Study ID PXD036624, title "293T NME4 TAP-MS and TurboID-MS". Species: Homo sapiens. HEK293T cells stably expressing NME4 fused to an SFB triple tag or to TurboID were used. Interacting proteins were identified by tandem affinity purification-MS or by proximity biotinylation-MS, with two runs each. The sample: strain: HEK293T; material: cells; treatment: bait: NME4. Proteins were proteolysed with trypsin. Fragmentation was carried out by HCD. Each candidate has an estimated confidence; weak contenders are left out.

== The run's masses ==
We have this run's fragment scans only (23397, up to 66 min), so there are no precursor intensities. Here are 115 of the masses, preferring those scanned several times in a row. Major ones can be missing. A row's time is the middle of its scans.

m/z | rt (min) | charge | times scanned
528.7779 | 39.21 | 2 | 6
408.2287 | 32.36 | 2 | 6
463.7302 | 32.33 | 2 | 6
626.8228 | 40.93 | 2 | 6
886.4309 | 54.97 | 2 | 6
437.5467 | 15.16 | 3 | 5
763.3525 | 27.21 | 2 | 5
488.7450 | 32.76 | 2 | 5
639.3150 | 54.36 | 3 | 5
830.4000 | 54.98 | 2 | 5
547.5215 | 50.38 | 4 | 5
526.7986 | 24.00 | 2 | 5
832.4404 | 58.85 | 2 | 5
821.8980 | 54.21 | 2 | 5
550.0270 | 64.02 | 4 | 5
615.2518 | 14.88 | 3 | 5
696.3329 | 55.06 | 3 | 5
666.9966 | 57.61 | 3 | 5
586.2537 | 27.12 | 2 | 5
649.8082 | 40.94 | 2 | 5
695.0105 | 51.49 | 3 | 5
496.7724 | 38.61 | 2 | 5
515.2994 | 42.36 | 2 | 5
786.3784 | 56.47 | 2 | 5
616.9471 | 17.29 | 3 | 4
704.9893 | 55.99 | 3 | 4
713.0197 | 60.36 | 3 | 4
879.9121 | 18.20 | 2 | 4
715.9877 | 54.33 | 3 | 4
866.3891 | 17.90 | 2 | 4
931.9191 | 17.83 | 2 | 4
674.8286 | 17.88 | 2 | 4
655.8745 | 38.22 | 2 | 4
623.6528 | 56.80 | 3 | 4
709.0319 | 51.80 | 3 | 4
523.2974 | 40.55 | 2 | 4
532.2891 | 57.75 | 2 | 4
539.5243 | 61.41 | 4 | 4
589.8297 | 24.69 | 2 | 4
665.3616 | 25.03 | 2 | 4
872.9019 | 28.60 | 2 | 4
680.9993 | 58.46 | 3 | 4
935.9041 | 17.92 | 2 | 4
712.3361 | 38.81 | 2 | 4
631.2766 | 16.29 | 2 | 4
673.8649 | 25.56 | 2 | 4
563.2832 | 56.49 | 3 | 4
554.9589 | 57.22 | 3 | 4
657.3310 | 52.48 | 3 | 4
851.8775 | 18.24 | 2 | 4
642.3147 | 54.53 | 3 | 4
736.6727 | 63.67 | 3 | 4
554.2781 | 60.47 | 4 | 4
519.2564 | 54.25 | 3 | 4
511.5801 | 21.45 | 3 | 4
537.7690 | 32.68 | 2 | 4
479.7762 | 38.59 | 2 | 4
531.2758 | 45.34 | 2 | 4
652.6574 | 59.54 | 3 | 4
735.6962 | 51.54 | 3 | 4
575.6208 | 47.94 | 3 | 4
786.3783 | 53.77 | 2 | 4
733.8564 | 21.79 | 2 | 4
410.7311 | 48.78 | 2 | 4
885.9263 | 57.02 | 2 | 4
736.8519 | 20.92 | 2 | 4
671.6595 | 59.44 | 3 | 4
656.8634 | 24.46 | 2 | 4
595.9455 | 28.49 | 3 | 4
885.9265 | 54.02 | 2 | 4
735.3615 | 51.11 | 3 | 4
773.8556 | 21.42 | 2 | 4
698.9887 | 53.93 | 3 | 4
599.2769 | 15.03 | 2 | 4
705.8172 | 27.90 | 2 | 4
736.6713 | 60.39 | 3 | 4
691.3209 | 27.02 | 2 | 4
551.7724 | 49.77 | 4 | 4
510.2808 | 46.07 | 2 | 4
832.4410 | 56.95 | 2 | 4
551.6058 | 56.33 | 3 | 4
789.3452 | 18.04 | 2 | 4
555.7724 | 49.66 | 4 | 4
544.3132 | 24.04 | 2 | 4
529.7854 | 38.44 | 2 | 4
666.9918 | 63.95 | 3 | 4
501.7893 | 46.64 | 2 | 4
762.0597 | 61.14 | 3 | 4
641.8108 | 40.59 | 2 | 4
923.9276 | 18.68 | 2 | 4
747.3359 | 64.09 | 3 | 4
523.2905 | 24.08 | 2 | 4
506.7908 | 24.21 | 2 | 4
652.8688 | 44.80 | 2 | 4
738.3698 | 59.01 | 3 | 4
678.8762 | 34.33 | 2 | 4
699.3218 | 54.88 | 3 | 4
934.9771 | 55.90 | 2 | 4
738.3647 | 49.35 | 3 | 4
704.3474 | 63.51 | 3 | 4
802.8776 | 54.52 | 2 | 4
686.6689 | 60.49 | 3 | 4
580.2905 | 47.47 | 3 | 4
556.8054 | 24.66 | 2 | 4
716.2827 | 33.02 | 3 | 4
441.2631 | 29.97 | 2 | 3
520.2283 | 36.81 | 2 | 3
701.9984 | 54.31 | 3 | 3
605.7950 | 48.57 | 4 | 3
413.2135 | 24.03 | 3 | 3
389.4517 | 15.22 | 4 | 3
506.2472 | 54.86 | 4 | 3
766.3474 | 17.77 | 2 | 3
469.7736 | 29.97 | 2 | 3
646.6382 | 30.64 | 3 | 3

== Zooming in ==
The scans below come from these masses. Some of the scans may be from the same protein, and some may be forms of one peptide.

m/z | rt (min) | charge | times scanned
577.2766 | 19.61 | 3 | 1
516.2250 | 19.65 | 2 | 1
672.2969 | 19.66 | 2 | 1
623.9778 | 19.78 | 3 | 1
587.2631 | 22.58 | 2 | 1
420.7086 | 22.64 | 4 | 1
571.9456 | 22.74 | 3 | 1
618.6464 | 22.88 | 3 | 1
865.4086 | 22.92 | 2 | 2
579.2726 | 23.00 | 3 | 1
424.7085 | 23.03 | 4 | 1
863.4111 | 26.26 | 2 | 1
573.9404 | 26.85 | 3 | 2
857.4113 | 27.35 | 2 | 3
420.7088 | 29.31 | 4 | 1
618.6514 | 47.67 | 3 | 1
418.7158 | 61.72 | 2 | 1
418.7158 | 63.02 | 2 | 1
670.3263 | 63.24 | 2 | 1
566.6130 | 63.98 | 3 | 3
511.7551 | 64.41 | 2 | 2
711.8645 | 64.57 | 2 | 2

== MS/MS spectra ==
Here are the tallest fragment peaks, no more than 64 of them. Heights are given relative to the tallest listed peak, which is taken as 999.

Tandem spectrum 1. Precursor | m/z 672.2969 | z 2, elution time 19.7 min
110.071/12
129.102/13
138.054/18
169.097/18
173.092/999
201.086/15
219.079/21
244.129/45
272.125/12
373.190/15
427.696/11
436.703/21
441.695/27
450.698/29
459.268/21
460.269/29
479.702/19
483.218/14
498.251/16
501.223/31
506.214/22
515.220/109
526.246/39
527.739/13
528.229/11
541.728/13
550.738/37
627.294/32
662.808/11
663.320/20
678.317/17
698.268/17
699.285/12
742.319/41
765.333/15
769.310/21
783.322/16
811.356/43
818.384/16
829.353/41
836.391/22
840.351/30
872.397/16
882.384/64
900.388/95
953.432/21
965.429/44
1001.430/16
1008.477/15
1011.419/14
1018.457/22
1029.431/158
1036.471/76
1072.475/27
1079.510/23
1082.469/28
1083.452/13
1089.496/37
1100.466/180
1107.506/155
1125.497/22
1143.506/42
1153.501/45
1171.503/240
Peak annotations: 173.09 (y2); 244.13 (y3); 219.08 (b2); 526.25 (b5); 627.29 (b6); 742.32 (b7); 829.35 (b8); 900.39 (b9); 450.70 (b9²⁺); 1029.43 (b10); 515.22 (b10²⁺); 1100.47 (b11); 550.74 (b11²⁺); 1171.50 (b12); 1107.51 (y12-H2O); 678.32 (b7-CH4SO); 836.39 (b9-CH4SO); 882.38 (b9-H2O); 441.70 (b9-H2O²⁺); 965.43 (b10-CH4SO); 1011.42 (b10-H2O); 506.21 (b10-H2O²⁺); 1036.47 (b11-CH4SO); 1082.47 (b11-H2O); 541.73 (b11-H2O²⁺); 1153.50 (b12-H2O); 498.25 (a5); 872.40 (a9); 1001.43 (a10); 1072.48 (a11); 1143.51 (a12); 169.10 (int AP); 201.09 (int AE); 272.13 (int AEA); 110.07 (imm H)
Call: AM[+15.9949]IGHTDSAEAAPG
Chance of being right: 0.95
Alternative assignments: -

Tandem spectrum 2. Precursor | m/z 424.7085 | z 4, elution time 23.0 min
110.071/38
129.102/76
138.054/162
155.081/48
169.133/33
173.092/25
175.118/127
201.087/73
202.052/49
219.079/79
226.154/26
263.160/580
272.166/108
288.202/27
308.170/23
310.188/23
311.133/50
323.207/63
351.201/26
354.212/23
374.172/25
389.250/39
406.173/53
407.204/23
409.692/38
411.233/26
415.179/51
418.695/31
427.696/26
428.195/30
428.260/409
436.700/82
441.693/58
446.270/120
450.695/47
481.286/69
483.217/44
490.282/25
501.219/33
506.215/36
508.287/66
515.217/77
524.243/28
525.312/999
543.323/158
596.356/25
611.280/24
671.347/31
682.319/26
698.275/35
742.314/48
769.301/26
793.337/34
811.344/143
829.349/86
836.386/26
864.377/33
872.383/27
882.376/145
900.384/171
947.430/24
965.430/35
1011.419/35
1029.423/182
Peak annotations: -
Call: not identified

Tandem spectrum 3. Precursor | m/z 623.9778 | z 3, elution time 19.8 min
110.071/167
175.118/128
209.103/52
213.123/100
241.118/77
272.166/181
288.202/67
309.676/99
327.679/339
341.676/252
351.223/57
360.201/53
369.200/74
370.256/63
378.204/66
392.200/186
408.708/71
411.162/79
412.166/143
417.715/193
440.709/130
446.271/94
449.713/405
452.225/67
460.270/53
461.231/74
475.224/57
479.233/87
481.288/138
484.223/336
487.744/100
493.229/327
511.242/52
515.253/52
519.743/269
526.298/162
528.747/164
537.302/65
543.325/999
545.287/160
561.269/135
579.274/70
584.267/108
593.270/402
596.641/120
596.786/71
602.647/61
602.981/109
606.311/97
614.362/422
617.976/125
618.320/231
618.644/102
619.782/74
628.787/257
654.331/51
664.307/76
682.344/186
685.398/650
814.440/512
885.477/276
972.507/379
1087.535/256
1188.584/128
Peak annotations: 175.12 (y1); 288.20 (y2); 446.27 (y4); 543.33 (y5); 272.17 (y5²⁺); 614.36 (y6); 685.40 (y7); 814.44 (y8); 885.48 (y9); 972.51 (y10); 1087.54 (y11); 1188.58 (y12); 545.29 (b5); 682.34 (b6); 341.68 (b6²⁺); 392.20 (b7²⁺); 449.71 (b8²⁺); 493.23 (b9²⁺); 528.75 (b10²⁺); 593.27 (b11²⁺); 628.79 (b12²⁺); 664.31 (b13²⁺); 526.30 (y5-NH3); 481.29 (b5-CH4SO); 440.71 (b8-H2O²⁺); 484.22 (b9-H2O²⁺); 519.74 (b10-H2O²⁺); 584.27 (b11-H2O²⁺); 619.78 (b12-H2O²⁺); 602.65 (precursor-CH4SO³⁺); 617.98 (precursor-H2O³⁺); 411.16 (int GHTD); 110.07 (imm H); 602.98 (precursor-CH4SO³⁺ iso1)
Call: RAM[+15.9949]IGHTDSAEAAPGTIR
Chance of being right: 0.98
Alternative assignments: -

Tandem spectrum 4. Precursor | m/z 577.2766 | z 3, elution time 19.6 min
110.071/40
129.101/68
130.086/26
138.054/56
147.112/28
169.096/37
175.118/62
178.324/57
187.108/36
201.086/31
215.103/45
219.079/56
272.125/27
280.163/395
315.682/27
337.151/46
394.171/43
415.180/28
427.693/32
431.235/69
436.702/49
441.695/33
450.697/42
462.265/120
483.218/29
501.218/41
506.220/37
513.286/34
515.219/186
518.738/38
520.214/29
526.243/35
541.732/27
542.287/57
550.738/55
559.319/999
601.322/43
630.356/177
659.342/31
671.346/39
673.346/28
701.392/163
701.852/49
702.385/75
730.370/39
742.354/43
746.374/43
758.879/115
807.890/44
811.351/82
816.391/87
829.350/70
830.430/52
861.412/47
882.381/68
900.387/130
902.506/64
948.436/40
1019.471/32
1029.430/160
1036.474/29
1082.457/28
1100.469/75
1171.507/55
Peak annotations: 175.12 (y1); 559.32 (y5); 280.16 (y5²⁺); 630.36 (y6); 315.68 (y6²⁺); 701.39 (y7); 830.43 (y8); 219.08 (b2); 526.24 (b5); 829.35 (b8); 415.18 (b8²⁺); 900.39 (b9); 450.70 (b9²⁺); 1029.43 (b10); 515.22 (b10²⁺); 1100.47 (b11); 550.74 (b11²⁺); 1171.51 (b12); 542.29 (y5-NH3); 882.38 (b9-H2O); 441.70 (b9-H2O²⁺); 1036.47 (b11-CH4SO); 1082.46 (b11-H2O); 541.73 (b11-H2O²⁺); 201.09 (int AE); 272.13 (int AEA); 110.07 (imm H)
Call: AM[+15.9949]IGHTDSAEAAP[+15.9949]GTIR
Chance of being right: 0.35
Alternative assignments: -

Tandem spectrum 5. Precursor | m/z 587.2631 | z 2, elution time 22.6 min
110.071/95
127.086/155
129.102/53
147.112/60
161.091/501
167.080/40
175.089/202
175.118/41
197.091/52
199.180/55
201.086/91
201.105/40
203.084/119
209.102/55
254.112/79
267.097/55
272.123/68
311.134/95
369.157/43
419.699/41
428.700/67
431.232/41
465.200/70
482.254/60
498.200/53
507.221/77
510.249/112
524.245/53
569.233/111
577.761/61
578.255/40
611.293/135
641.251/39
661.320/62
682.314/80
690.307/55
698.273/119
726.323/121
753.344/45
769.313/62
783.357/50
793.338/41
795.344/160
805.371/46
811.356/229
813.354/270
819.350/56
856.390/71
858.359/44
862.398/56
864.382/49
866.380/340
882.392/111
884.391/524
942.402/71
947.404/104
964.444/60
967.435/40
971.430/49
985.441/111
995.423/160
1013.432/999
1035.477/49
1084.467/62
Peak annotations: 161.09 (y2); 858.36 (y9); 971.43 (y10); 203.08 (b2); 510.25 (b5); 611.29 (b6); 726.32 (b7); 813.35 (b8); 884.39 (b9); 1013.43 (b10); 507.22 (b10²⁺); 1084.47 (b11); 272.12 (y3-H2O); 795.34 (b8-H2O); 866.38 (b9-H2O); 995.42 (b10-H2O); 175.09 (a2); 482.25 (a5); 856.39 (a9); 985.44 (a10); 578.26 (precursor-H2O²⁺); 201.09 (int AE); 110.07 (imm H)
Call: AMIGHTDSAEAA
Chance of being right: 0.99
Alternative assignments: -

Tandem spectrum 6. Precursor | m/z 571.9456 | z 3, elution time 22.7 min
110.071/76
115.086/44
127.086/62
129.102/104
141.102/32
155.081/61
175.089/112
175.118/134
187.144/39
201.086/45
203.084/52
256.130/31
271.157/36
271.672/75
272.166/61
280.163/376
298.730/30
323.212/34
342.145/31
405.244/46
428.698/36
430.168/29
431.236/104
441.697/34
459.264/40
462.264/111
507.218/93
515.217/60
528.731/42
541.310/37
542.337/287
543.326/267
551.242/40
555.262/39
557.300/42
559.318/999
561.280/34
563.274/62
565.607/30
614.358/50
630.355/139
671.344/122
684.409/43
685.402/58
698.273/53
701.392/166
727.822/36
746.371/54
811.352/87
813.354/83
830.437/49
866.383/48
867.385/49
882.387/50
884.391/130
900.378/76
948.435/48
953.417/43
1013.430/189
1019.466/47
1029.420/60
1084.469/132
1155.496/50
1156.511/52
Peak annotations: -
Call: no reliable match

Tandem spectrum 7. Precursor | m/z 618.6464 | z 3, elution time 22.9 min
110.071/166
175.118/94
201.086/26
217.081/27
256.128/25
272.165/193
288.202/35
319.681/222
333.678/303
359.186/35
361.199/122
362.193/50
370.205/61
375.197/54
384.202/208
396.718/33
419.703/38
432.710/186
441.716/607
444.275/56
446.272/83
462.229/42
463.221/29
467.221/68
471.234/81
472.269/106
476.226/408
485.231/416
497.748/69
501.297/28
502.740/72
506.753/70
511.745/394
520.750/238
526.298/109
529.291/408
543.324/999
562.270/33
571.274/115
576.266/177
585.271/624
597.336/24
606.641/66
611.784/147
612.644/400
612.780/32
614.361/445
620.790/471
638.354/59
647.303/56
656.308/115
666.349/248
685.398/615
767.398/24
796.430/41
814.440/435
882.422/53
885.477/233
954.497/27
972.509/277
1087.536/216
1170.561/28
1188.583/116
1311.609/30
Compared with scan 3, the neutral mass is about 15.99 Da lighter. Shared peaks include scan 3's y5²⁺, y6, y7, y8, y9, y10, y11 and y12. Shifted by that mass, divided by the ion's charge: that scan's b5 to 529.29, b6 to 666.35, b6²⁺ to 333.68, b7²⁺ to 384.20, b8²⁺ to 441.72.
Peak annotations: 175.12 (y1); 288.20 (y2); 446.27 (y4); 543.32 (y5); 272.17 (y5²⁺); 614.36 (y6); 685.40 (y7); 814.44 (y8); 885.48 (y9); 972.51 (y10); 1087.54 (y11); 1188.58 (y12); 359.19 (b3); 472.27 (b4); 529.29 (b5); 666.35 (b6); 333.68 (b6²⁺); 767.40 (b7); 384.20 (b7²⁺); 882.42 (b8); 441.72 (b8²⁺); 485.23 (b9²⁺); 520.75 (b10²⁺); 585.27 (b11²⁺); 620.79 (b12²⁺); 1311.61 (b13); 656.31 (b13²⁺); 526.30 (y5-NH3); 597.34 (y6-NH3); 796.43 (y8-H2O); 954.50 (y10-H2O); 375.20 (b7-H2O²⁺); 432.71 (b8-H2O²⁺); 476.23 (b9-H2O²⁺); 511.75 (b10-H2O²⁺); 576.27 (b11-H2O²⁺); 611.78 (b12-H2O²⁺); 647.30 (b13-H2O²⁺); 444.28 (a4); 501.30 (a5); 638.35 (a6); 612.64 (precursor-H2O³⁺); 201.09 (int AE); 217.08 (int TD); 256.13 (int PGT); 110.07 (imm H)
Call: RAMIGHTDSAEAAPGTIR
Chance of being right: 0.99
Alternative assignments: -

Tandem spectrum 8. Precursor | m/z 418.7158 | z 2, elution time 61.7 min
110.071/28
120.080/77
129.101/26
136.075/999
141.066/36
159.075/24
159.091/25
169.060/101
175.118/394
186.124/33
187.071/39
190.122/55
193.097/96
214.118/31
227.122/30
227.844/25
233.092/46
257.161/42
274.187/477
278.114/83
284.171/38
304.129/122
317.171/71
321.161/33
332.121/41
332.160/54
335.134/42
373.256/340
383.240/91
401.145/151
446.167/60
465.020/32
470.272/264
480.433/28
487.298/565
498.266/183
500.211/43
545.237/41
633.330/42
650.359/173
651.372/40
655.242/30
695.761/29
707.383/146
Peak annotations: 175.12 (y1); 274.19 (y2); 373.26 (y3); 487.30 (y4); 650.36 (y5); 707.38 (y6); 187.07 (b2); 257.16 (y2-NH3); 470.27 (y4-NH3); 633.33 (y5-NH3); 317.17 (y5-NH3²⁺); 169.06 (b2-H2O); 332.12 (b3-H2O); 446.17 (b4-H2O); 545.24 (b5-H2O); 159.08 (a2); 186.12 (int NV-CO); 214.12 (int NV); 278.11 (int YN); 335.13 (int GYN); 136.08 (imm Y)
Call: EGYNVVR
Chance of being right: 0.99
Alternative assignments: -

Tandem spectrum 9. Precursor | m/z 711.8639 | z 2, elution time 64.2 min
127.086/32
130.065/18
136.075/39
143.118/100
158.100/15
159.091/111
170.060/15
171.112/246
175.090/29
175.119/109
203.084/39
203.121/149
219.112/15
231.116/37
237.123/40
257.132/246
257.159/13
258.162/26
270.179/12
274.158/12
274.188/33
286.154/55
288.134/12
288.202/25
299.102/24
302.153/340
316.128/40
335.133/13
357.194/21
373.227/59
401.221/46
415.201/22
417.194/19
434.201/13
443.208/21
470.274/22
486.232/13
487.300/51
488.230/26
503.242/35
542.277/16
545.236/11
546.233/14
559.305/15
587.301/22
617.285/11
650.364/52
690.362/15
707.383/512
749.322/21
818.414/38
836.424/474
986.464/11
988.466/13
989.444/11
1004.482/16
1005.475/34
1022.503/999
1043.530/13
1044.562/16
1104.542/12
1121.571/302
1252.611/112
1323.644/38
Against scan 8, this peptide measures about 586.30 Da heavier. The peaks in common include that scan's y1, y2, y4, y5 and y6.
Peak annotations: 175.12 (y1); 274.19 (y2); 487.30 (y4); 650.36 (y5); 707.38 (y6); 836.42 (y7); 1022.50 (y8); 1121.57 (y9); 1252.61 (y10); 1323.64 (y11); 171.11 (b2); 302.15 (b3); 401.22 (b4); 587.30 (b5); 257.16 (y2-NH3); 470.27 (y4-NH3); 690.36 (y6-NH3); 818.41 (y7-H2O); 1005.48 (y8-NH3); 503.24 (y8-NH3²⁺); 1104.54 (y9-NH3); 143.12 (a2); 274.16 (a3); 373.23 (a4); 559.31 (a5); 175.09 (int AM-CO); 203.08 (int AM); 203.12 (int MV-CO); 231.12 (int MV); 258.16 (int VW-CO); 286.15 (int VW); 288.13 (int WE-CO); 316.13 (int WE); 335.13 (int GYN); 417.19 (int MVW); 434.20 (int GYNV); 488.23 (int AMVW); 546.23 (int MVWE); 136.08 (imm Y); 159.09 (imm W)
Call: VAMVWEGYNVVR
Chance of being right: 0.99
Alternative assignments: -

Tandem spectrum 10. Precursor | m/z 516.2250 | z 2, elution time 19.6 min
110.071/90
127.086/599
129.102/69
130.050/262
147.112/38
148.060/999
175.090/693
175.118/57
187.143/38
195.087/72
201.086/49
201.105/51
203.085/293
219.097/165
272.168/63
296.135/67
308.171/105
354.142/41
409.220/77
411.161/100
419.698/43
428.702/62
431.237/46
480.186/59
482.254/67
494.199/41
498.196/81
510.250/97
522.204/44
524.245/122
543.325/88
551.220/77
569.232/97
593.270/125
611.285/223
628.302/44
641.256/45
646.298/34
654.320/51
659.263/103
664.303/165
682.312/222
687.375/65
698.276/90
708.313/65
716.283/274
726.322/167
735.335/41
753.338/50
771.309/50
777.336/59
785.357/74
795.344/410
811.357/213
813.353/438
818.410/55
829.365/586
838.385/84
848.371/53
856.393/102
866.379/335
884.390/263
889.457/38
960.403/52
Relative to scan 5, this peptide measures about 142.08 Da lighter. The peaks in common include scan 5's b2, b5, b7, b8 and b9. Shifted by that mass: that scan's y9 to 716.28 (y7 here), y10 to 829.37 (y8 here).
Peak annotations: 148.06 (y1); 219.10 (y2); 522.20 (y5); 659.26 (y6); 716.28 (y7); 829.37 (y8); 960.40 (y9); 203.09 (b2); 510.25 (b5); 726.32 (b7); 813.35 (b8); 884.39 (b9); 130.05 (y1-H2O); 201.09 (y2-H2O); 641.26 (y6-H2O); 698.28 (y7-H2O); 811.36 (y8-H2O); 708.31 (b7-H2O); 795.34 (b8-H2O); 866.38 (b9-H2O); 175.09 (a2); 482.25 (a5); 785.36 (a8); 856.39 (a9); 195.09 (int GH); 296.14 (int GHT); 308.17 (int IGH); 354.14 (int HTD); 409.22 (int IGHT); 411.16 (int GHTD); 110.07 (imm H)
Call: AMIGHTDSAE
Chance of being right: 0.99
Alternative assignments: -

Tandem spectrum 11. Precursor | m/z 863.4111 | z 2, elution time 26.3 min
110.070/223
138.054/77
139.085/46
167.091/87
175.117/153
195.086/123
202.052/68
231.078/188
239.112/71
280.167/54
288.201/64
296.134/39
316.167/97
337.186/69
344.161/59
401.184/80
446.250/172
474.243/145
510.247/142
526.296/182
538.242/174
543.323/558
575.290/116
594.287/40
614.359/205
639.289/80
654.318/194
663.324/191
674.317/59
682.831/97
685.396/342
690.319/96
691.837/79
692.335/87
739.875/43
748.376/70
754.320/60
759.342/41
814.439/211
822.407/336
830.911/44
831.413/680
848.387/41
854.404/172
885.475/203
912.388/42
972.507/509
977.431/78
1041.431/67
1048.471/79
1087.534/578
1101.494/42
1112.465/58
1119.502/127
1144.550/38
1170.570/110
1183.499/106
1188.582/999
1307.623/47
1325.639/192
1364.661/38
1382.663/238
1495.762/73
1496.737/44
Relative to scan 7, this peptide measures about 128.11 Da lighter. Shared peaks include scan 7's y5, y6, y7, y8, y9, y10, y11 and y12. Moved by the same mass: scan 7's b3 to 231.08 (b2 here), b4 to 344.16 (b3 here), b5 to 401.18 (b4 here), b6 to 538.24 (b5 here), b7 to 639.29 (b6 here).
Peak annotations: 175.12 (y1); 288.20 (y2); 543.32 (y5); 614.36 (y6); 685.40 (y7); 814.44 (y8); 885.48 (y9); 972.51 (y10); 1087.53 (y11); 1188.58 (y12); 1325.64 (y13); 663.32 (y13²⁺); 1382.66 (y14); 691.84 (y14²⁺); 748.38 (y15²⁺); 231.08 (b2); 344.16 (b3); 401.18 (b4); 538.24 (b5); 639.29 (b6); 754.32 (b7); 912.39 (b9); 1041.43 (b10); 1112.47 (b11); 1183.50 (b12); 526.30 (y5-NH3); 1170.57 (y12-H2O); 1307.62 (y13-H2O); 654.32 (y13-H2O²⁺); 1364.66 (y14-H2O); 682.83 (y14-H2O²⁺); 316.17 (a3); 510.25 (a5); 854.40 (precursor-H2O²⁺); 167.09 (int GH-CO); 195.09 (int GH); 239.11 (int HT); 296.13 (int GHT); 110.07 (imm H); 692.34 (y14²⁺ iso1)
Call: [+27.9949]-AMIGHTDSAEAAPGTIR
Chance of being right: 0.85
Alternative assignments: -

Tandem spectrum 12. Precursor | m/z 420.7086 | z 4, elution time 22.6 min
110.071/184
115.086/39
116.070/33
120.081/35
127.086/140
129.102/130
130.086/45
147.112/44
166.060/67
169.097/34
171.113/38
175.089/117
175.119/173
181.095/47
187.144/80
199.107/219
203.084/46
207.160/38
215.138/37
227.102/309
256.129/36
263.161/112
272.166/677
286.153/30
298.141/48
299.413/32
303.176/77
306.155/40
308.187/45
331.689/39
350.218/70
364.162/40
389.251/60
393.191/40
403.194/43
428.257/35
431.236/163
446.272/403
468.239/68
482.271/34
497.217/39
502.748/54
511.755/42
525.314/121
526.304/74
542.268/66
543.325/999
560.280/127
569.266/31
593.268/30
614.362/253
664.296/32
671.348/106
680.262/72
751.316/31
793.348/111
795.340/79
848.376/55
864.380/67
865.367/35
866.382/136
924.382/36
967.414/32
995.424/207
Peak annotations: 175.12 (y1); 389.25 (y3); 446.27 (y4); 543.33 (y5); 272.17 (y5²⁺); 614.36 (y6); 203.08 (b2); 306.16 (b6²⁺); 795.34 (b8); 866.38 (b9); 995.42 (b10); 428.26 (y4-H2O); 525.31 (y5-H2O); 526.30 (y5-NH3); 263.16 (y5-H2O²⁺); 848.38 (b9-H2O); 175.09 (a2); 169.10 (int AP); 171.11 (int IG); 187.14 (int TI-CO); 215.14 (int TI); 256.13 (int PGT); 110.07 (imm H)
Call: AMIGHTD[-18.0106]SAEAAPGTIR
Chance of being right: 0.30
Alternative assignments: AMIGHTDS[-18.0106]AEAAPGTIR (confidence 0.30); AMIGHT[-18.0106]DSAEAAPGTIR (confidence 0.20)

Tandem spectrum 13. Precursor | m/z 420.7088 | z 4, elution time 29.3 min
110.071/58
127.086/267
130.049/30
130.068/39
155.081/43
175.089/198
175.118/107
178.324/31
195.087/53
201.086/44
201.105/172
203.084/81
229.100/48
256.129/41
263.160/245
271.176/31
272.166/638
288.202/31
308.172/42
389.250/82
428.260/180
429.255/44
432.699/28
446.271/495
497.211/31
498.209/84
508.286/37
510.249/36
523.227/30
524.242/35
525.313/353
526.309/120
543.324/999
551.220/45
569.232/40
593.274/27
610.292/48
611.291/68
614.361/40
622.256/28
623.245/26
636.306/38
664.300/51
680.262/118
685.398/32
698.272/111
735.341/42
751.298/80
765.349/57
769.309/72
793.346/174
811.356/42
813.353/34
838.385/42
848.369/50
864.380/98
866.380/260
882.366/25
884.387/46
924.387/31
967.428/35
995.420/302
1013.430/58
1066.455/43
Peak annotations: 175.12 (y1); 288.20 (y2); 389.25 (y3); 446.27 (y4); 543.32 (y5); 272.17 (y5²⁺); 614.36 (y6); 685.40 (y7); 203.08 (b2); 510.25 (b5); 611.29 (b6); 813.35 (b8); 884.39 (b9); 995.42 (b10); 1066.46 (b11); 271.18 (y2-NH3); 428.26 (y4-H2O); 525.31 (y5-H2O); 263.16 (y5-H2O²⁺); 866.38 (b9-H2O); 175.09 (a2); 967.43 (a10); 127.09 (int PG-CO); 155.08 (int PG); 195.09 (int GH); 256.13 (int PGT); 308.17 (int IGH); 110.07 (imm H)
Call: AMIGHTDSAE[-18.0106]AAPGTIR
Chance of being right: 0.45
Alternative assignments: AMIGHTD[-18.0106]SAEAAPGTIR (confidence 0.20); AMIGHTDS[-18.0106]AEAAPGTIR (confidence 0.15); AMIGHT[-18.0106]DSAEAAPGTIR (confidence 0.10)

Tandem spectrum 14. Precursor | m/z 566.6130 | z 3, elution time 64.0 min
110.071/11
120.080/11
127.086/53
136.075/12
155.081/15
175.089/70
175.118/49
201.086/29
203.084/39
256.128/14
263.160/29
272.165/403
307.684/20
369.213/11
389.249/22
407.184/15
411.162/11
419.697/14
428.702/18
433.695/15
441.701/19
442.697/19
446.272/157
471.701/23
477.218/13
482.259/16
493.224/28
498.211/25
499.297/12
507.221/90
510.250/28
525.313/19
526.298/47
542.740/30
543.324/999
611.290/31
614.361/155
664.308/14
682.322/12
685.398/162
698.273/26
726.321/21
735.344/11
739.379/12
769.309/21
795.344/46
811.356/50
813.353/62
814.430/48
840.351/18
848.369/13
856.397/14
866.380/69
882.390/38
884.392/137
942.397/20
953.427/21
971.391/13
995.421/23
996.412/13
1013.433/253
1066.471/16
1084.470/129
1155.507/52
Against scan 11, this peptide measures about 27.99 Da lighter. Recurring here: that scan's y1, y5, y6 and y7. Moved by the same mass: that scan's b2 to 203.08, b5 to 510.25, b6 to 611.29, b7 to 726.32, b9 to 884.39.
Peak annotations: 175.12 (y1); 389.25 (y3); 446.27 (y4); 543.32 (y5); 272.17 (y5²⁺); 614.36 (y6); 307.68 (y6²⁺); 685.40 (y7); 203.08 (b2); 510.25 (b5); 611.29 (b6); 726.32 (b7); 813.35 (b8); 407.18 (b8²⁺); 884.39 (b9); 442.70 (b9²⁺); 1013.43 (b10); 507.22 (b10²⁺); 1084.47 (b11); 542.74 (b11²⁺); 1155.51 (b12); 525.31 (y5-H2O); 526.30 (y5-NH3); 263.16 (y5-H2O²⁺); 795.34 (b8-H2O); 866.38 (b9-H2O); 433.70 (b9-H2O²⁺); 995.42 (b10-H2O); 498.21 (b10-H2O²⁺); 175.09 (a2); 856.40 (a9); 127.09 (int PG-CO); 155.08 (int PG); 201.09 (int AE); 256.13 (int PGT); 369.21 (int PGTI); 411.16 (int GHTD); 110.07 (imm H)
Call: AMIGHTDSAEAAPGTIR
Chance of being right: 0.99
Alternative assignments: -

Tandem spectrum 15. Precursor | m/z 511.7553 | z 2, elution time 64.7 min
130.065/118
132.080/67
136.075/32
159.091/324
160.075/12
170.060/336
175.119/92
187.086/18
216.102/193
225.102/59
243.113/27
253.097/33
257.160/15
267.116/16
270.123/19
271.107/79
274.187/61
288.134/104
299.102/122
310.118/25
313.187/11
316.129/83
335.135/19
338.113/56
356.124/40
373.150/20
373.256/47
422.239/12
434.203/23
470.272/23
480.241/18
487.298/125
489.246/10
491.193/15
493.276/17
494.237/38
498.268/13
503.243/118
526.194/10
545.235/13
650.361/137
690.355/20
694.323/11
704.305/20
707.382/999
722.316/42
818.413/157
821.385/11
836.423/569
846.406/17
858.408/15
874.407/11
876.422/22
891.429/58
Compared with scan 8, this peptide measures about 186.08 Da heavier. Recurring here: that scan's y1, y2, y3, y4, y5 and y6. Moved by the same mass: that scan's b2 to 373.15 (b3 here).
Peak annotations: 175.12 (y1); 274.19 (y2); 373.26 (y3); 487.30 (y4); 650.36 (y5); 707.38 (y6); 836.42 (y7); 316.13 (b2); 373.15 (b3); 257.16 (y2-NH3); 470.27 (y4-NH3); 690.36 (y6-NH3); 818.41 (y7-H2O); 288.13 (a2); 503.24 (precursor-NH3²⁺); 313.19 (int NVV); 335.14 (int GYN); 434.20 (int GYNV); 136.08 (imm Y); 159.09 (imm W)
Call: WEGYNVVR
Chance of being right: 0.99
Alternative assignments: -

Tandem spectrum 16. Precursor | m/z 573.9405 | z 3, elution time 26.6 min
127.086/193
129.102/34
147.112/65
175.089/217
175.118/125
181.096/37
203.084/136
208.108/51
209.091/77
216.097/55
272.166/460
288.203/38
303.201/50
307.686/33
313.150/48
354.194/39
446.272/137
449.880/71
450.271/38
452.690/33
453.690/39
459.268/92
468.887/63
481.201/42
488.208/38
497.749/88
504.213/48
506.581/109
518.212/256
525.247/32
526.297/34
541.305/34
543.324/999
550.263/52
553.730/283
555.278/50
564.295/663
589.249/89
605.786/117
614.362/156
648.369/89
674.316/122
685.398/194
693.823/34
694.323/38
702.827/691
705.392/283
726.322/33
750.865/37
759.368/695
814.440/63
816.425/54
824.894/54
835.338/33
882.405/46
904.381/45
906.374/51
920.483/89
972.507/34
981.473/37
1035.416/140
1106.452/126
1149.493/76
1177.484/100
Compared with scan 14, the neutral mass is about 21.98 Da heavier. The peaks in common include scan 14's b2, y1, y4, y5, y5²⁺, y6, y6²⁺ and y7. Moved by the same mass, divided by the ion's charge: that scan's b8 to 835.34, b9 to 906.37, b9²⁺ to 453.69, b10 to 1035.42, b10²⁺ to 518.21.
Peak annotations: 175.12 (y1); 288.20 (y2); 446.27 (y4); 543.32 (y5); 272.17 (y5²⁺); 614.36 (y6); 307.69 (y6²⁺); 685.40 (y7); 814.44 (y8); 972.51 (y10); 605.79 (y12²⁺); 674.32 (y13²⁺); 702.83 (y14²⁺); 468.89 (y14³⁺); 759.37 (y15²⁺); 506.58 (y15³⁺); 824.89 (y16²⁺); 550.26 (y16³⁺); 203.08 (b2); 835.34 (b8); 906.37 (b9); 453.69 (b9²⁺); 1035.42 (b10); 518.21 (b10²⁺); 1106.45 (b11); 553.73 (b11²⁺); 1177.48 (b12); 589.25 (b12²⁺); 526.30 (y5-NH3); 693.82 (y14-H2O²⁺); 175.09 (a2); 1149.49 (a12); 694.32 (y14-H2O²⁺ iso1)
Call: AMIGHTDSAEAAPGTIR and a sodium ion in place of a proton (+21.982 Da), position not fixed by the fragments
Chance of being right: 0.90
Alternative assignments: -

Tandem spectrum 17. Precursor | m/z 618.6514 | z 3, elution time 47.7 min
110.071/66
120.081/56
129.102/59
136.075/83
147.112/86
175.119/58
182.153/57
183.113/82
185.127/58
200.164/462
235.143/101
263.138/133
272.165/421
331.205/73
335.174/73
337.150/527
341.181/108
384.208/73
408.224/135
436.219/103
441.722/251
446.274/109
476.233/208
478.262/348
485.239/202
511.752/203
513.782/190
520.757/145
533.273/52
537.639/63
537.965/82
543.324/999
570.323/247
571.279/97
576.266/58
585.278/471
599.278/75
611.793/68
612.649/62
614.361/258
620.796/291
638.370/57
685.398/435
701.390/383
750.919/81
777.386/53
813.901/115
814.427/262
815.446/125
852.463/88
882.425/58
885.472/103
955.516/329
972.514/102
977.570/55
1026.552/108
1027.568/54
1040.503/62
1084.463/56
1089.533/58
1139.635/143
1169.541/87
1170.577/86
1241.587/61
Same precursor as scan 7, but 25 min later. The peaks in common include that scan's y4, y5, y5²⁺, y6, y7, y8, y9 and y10.
Peak annotations: 175.12 (y1); 446.27 (y4); 543.32 (y5); 272.17 (y5²⁺); 614.36 (y6); 685.40 (y7); 814.43 (y8); 885.47 (y9); 972.51 (y10); 813.90 (y16²⁺); 384.21 (b7²⁺); 882.43 (b8); 441.72 (b8²⁺); 485.24 (b9²⁺); 1040.50 (b10); 520.76 (b10²⁺); 1169.54 (b11); 585.28 (b11²⁺); 620.80 (b12²⁺); 1170.58 (y12-H2O); 341.18 (b3-H2O); 476.23 (b9-H2O²⁺); 511.75 (b10-H2O²⁺); 576.27 (b11-H2O²⁺); 611.79 (b12-H2O²⁺); 612.65 (precursor-H2O³⁺); 110.07 (imm H)
Call: RAMIGHTDSAEAAPGTIR
Chance of being right: 0.90
Alternative assignments: -

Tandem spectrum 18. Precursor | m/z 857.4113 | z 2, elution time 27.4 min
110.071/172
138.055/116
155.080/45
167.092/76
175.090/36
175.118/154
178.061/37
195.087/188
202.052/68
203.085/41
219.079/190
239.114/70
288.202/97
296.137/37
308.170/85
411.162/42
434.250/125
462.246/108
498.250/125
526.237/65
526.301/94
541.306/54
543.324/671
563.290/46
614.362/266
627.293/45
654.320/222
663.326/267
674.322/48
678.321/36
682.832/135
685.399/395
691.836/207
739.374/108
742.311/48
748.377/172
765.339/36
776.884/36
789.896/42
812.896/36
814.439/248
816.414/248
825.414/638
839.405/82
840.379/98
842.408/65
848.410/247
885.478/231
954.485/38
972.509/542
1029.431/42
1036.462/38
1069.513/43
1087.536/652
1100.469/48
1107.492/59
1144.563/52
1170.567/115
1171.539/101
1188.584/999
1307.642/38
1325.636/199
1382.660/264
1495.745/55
Compared with scan 14, this peptide measures about 15.99 Da heavier. Shared peaks include that scan's y1, y5, y6 and y7. Moved by the same mass: scan 14's b2 to 219.08, b5 to 526.24, b6 to 627.29, b7 to 742.31, b10 to 1029.43.
Peak annotations: 175.12 (y1); 288.20 (y2); 543.32 (y5); 614.36 (y6); 685.40 (y7); 814.44 (y8); 885.48 (y9); 972.51 (y10); 1087.54 (y11); 1188.58 (y12); 1325.64 (y13); 663.33 (y13²⁺); 1382.66 (y14); 691.84 (y14²⁺); 1495.75 (y15); 748.38 (y15²⁺); 219.08 (b2); 526.24 (b5); 627.29 (b6); 742.31 (b7); 1029.43 (b10); 1100.47 (b11); 526.30 (y5-NH3); 1170.57 (y12-H2O); 1307.64 (y13-H2O); 654.32 (y13-H2O²⁺); 682.83 (y14-H2O²⁺); 739.37 (y15-H2O²⁺); 812.90 (y16-H2O²⁺); 155.08 (b2-CH4SO); 462.25 (b5-CH4SO); 563.29 (b6-CH4SO); 678.32 (b7-CH4SO); 1036.46 (b11-CH4SO); 498.25 (a5); 825.41 (precursor-CH4SO²⁺); 848.41 (precursor-H2O²⁺); 167.09 (int GH-CO); 195.09 (int GH); 239.11 (int HT); 296.14 (int GHT); 308.17 (int IGH); 411.16 (int GHTD); 110.07 (imm H)
Call: AM[+15.9949]IGHTDSAEAAPGTIR
Chance of being right: 0.99
Alternative assignments: -

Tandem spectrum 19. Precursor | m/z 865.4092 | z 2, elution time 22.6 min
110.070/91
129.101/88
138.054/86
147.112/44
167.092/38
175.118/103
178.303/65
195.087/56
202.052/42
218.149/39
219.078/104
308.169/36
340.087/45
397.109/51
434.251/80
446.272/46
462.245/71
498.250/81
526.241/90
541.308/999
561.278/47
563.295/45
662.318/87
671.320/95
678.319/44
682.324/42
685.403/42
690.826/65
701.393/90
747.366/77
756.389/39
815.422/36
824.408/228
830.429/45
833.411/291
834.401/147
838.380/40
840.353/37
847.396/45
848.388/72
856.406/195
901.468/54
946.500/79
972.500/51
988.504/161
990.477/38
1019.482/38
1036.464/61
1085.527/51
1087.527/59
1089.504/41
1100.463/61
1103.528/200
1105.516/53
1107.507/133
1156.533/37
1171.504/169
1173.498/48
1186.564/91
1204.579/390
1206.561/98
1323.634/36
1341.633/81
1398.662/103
Compared with scan 18, the neutral mass is about 16.00 Da heavier. Shared peaks include that scan's b2, b5, b11 and y1. Moved by the same mass: scan 18's y7 to 701.39, y8 to 830.43, y9 to 901.47, y10 to 988.50, y11 to 1103.53.
Peak annotations: 175.12 (y1); 446.27 (y4); 701.39 (y7); 830.43 (y8); 901.47 (y9); 988.50 (y10); 1103.53 (y11); 1204.58 (y12); 1341.63 (y13); 671.32 (y13²⁺); 1398.66 (y14); 219.08 (b2); 526.24 (b5); 1100.46 (b11); 1171.50 (b12); 541.31 (y5-H2O); 1085.53 (y11-H2O); 1186.56 (y12-H2O); 1323.63 (y13-H2O); 662.32 (y13-H2O²⁺); 690.83 (y14-H2O²⁺); 747.37 (y15-H2O²⁺); 462.25 (b5-CH4SO); 563.30 (b6-CH4SO); 678.32 (b7-CH4SO); 1036.46 (b11-CH4SO); 1107.51 (b12-CH4SO); 498.25 (a5); 833.41 (precursor-CH4SO²⁺); 856.41 (precursor-H2O²⁺); 167.09 (int GH-CO); 195.09 (int GH); 308.17 (int IGH); 110.07 (imm H)
Call: AM[+15.9949]IGHTDSAEAAP[+15.9949]GTIR
Chance of being right: 0.90
Alternative assignments: -

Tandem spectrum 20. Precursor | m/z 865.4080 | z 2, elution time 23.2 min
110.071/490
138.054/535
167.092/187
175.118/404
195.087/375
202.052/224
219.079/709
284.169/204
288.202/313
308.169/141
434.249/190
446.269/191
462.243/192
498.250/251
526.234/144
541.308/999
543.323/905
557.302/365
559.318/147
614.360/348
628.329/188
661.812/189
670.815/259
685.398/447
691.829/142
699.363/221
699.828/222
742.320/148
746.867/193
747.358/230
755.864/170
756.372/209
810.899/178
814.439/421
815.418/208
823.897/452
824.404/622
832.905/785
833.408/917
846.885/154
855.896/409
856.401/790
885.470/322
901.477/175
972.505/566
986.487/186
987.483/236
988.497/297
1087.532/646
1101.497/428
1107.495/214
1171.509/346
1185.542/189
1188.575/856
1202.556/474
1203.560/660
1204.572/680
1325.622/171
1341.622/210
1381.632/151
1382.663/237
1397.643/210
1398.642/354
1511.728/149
The same precursor as scan 19. A modification may sit on another residue here, which would move the fragments between the two sites. Shared peaks include that scan's b2, y1, y4, y13 and y14.
Peak annotations: 175.12 (y1); 288.20 (y2); 446.27 (y4); 543.32 (y5); 614.36 (y6); 685.40 (y7); 814.44 (y8); 885.47 (y9); 972.51 (y10); 1087.53 (y11); 1188.58 (y12); 1341.62 (y13); 1398.64 (y14); 699.83 (y14²⁺); 1511.73 (y15); 756.37 (y15²⁺); 219.08 (b2); 1381.63 (y14-NH3); 747.36 (y15-H2O²⁺); 833.41 (precursor-CH4SO²⁺); 856.40 (precursor-H2O²⁺); 110.07 (imm H)
Call: AM[+15.9949]IGH[+15.9949]TDSAEAAPGTIR
Chance of being right: 0.60
Alternative assignments: -

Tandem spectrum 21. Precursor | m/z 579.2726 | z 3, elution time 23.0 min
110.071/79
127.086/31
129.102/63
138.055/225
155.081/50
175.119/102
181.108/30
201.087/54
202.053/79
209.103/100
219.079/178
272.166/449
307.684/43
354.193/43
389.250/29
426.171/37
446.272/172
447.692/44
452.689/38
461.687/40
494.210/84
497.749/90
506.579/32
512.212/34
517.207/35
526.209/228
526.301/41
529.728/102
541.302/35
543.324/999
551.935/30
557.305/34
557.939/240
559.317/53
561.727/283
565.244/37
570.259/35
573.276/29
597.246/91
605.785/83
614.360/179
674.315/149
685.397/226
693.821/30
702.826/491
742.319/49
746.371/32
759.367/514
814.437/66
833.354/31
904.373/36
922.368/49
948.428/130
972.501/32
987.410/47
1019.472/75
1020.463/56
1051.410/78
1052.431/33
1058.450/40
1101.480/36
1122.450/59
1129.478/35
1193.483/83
Relative to scan 19, the neutral mass is about 5.99 Da heavier. The peaks in common include scan 19's b2, y1 and y4. Moved by the same mass, divided by the ion's charge: scan 19's y13²⁺ to 674.32.
Peak annotations: 175.12 (y1); 389.25 (y3); 446.27 (y4); 543.32 (y5); 272.17 (y5²⁺); 614.36 (y6); 307.68 (y6²⁺); 685.40 (y7); 814.44 (y8); 972.50 (y10); 605.79 (y12²⁺); 674.32 (y13²⁺); 702.83 (y14²⁺); 759.37 (y15²⁺); 506.58 (y15³⁺); 219.08 (b2); 426.17 (b8²⁺); 922.37 (b9); 461.69 (b9²⁺); 1051.41 (b10); 526.21 (b10²⁺); 1122.45 (b11); 561.73 (b11²⁺); 1193.48 (b12); 597.25 (b12²⁺); 526.30 (y5-NH3); 693.82 (y14-H2O²⁺); 155.08 (b2-CH4SO); 987.41 (b10-CH4SO); 517.21 (b10-H2O²⁺); 1058.45 (b11-CH4SO); 1129.48 (b12-CH4SO); 557.94 (precursor-CH4SO³⁺); 201.09 (int AE); 110.07 (imm H)
Call: AM[+15.9949]IGHTDSAEAAPGTIR plus a sodium ion in place of a proton (+21.982 Da), site not determined
Chance of being right: 0.90
Alternative assignments: -

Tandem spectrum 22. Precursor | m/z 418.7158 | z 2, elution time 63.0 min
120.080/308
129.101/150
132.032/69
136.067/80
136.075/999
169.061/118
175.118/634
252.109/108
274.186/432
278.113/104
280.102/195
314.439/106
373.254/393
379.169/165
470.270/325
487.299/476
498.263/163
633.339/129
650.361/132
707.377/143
The same precursor as scan 8. Recurring here: scan 8's y1, y2, y3, y4, y5 and y6.
Peak annotations: 175.12 (y1); 274.19 (y2); 373.25 (y3); 487.30 (y4); 650.36 (y5); 707.38 (y6); 470.27 (y4-NH3); 633.34 (y5-NH3); 169.06 (b2-H2O); 278.11 (int YN); 136.08 (imm Y)
Call: EGYNVVR
Chance of being right: 0.99
Alternative assignments: -

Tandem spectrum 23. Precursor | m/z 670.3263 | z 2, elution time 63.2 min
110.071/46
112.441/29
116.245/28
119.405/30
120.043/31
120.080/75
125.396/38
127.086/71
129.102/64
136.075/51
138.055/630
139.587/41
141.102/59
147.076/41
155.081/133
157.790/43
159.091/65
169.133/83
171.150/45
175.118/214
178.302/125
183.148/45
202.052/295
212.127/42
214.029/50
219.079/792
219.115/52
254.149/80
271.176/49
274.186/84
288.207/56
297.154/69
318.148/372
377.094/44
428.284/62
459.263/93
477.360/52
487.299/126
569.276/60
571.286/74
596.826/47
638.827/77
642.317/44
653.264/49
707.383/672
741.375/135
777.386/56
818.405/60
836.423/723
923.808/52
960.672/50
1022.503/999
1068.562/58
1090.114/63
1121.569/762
Compared with scan 9, the neutral mass is about 83.08 Da lighter. Shared peaks include that scan's y1, y2, y4, y6, y7, y8 and y9. Moved by the same mass: that scan's b3 to 219.08 (b2 here), b4 to 318.15 (b3 here).
Peak annotations: 175.12 (y1); 274.19 (y2); 487.30 (y4); 707.38 (y6); 836.42 (y7); 1022.50 (y8); 1121.57 (y9); 219.08 (b2); 318.15 (b3); 818.41 (y7-H2O); 155.08 (b2-CH4SO); 254.15 (b3-CH4SO); 136.08 (imm Y); 159.09 (imm W)
Call: AM[+15.9949]VWEGYNVVR
Chance of being right: 0.99
Alternative assignments: -

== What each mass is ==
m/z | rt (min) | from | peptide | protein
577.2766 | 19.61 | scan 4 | AM[+15.9949]IGHTDSAEAAP[+15.9949]GTIR (only a guess) | NME4, if the peptide is right
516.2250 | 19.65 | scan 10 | AMIGHTDSAE | NME4
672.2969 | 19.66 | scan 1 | AM[+15.9949]IGHTDSAEAAPG | NME4
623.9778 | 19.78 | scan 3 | RAM[+15.9949]IGHTDSAEAAPGTIR | NME4
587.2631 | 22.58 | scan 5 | AMIGHTDSAEAA | NME4
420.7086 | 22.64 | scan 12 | AMIGHTD[-18.0106]SAEAAPGTIR (site uncertain) | NME4
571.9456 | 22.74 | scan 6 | unknown | -
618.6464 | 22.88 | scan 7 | RAMIGHTDSAEAAPGTIR | NME4
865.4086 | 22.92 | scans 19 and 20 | AM[+15.9949]IGHTDSAEAAP[+15.9949]GTIR | NME4
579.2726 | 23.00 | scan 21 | AM[+15.9949]IGHTDSAEAAPGTIR with a sodium ion in place of a proton (+21.982 Da) (unlocalised) | NME4
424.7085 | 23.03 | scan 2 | unknown | -
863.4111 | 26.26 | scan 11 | [+27.9949]-AMIGHTDSAEAAPGTIR | NME4
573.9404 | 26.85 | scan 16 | AMIGHTDSAEAAPGTIR with a sodium ion in place of a proton (+21.982 Da); the site is not settled | NME4
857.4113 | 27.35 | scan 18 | AM[+15.9949]IGHTDSAEAAPGTIR | NME4
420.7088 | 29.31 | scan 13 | AMIGHTDSAE[-18.0106]AAPGTIR (site uncertain) | NME4
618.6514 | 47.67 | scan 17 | RAMIGHTDSAEAAPGTIR | NME4
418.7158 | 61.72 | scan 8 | EGYNVVR | NME4
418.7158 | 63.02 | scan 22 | EGYNVVR | NME4
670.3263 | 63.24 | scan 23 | AM[+15.9949]VWEGYNVVR | NME4
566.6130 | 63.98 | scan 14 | AMIGHTDSAEAAPGTIR | NME4
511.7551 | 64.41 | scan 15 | WEGYNVVR | NME4
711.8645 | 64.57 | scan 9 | VAMVWEGYNVVR | NME4

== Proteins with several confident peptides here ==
- Scans 1, 3, 5, 7, 8, 9, 10, 11, 12, 13, 14, 15, 16, 17, 18, 19, 21, 22 and 23: 9 peptides of Nucleoside diphosphate kinase, mitochondrial (NME4, O00746). These scans cover residues 107-118 and 121-138 of its 187 residues. Scans 4 and 20 may belong here too.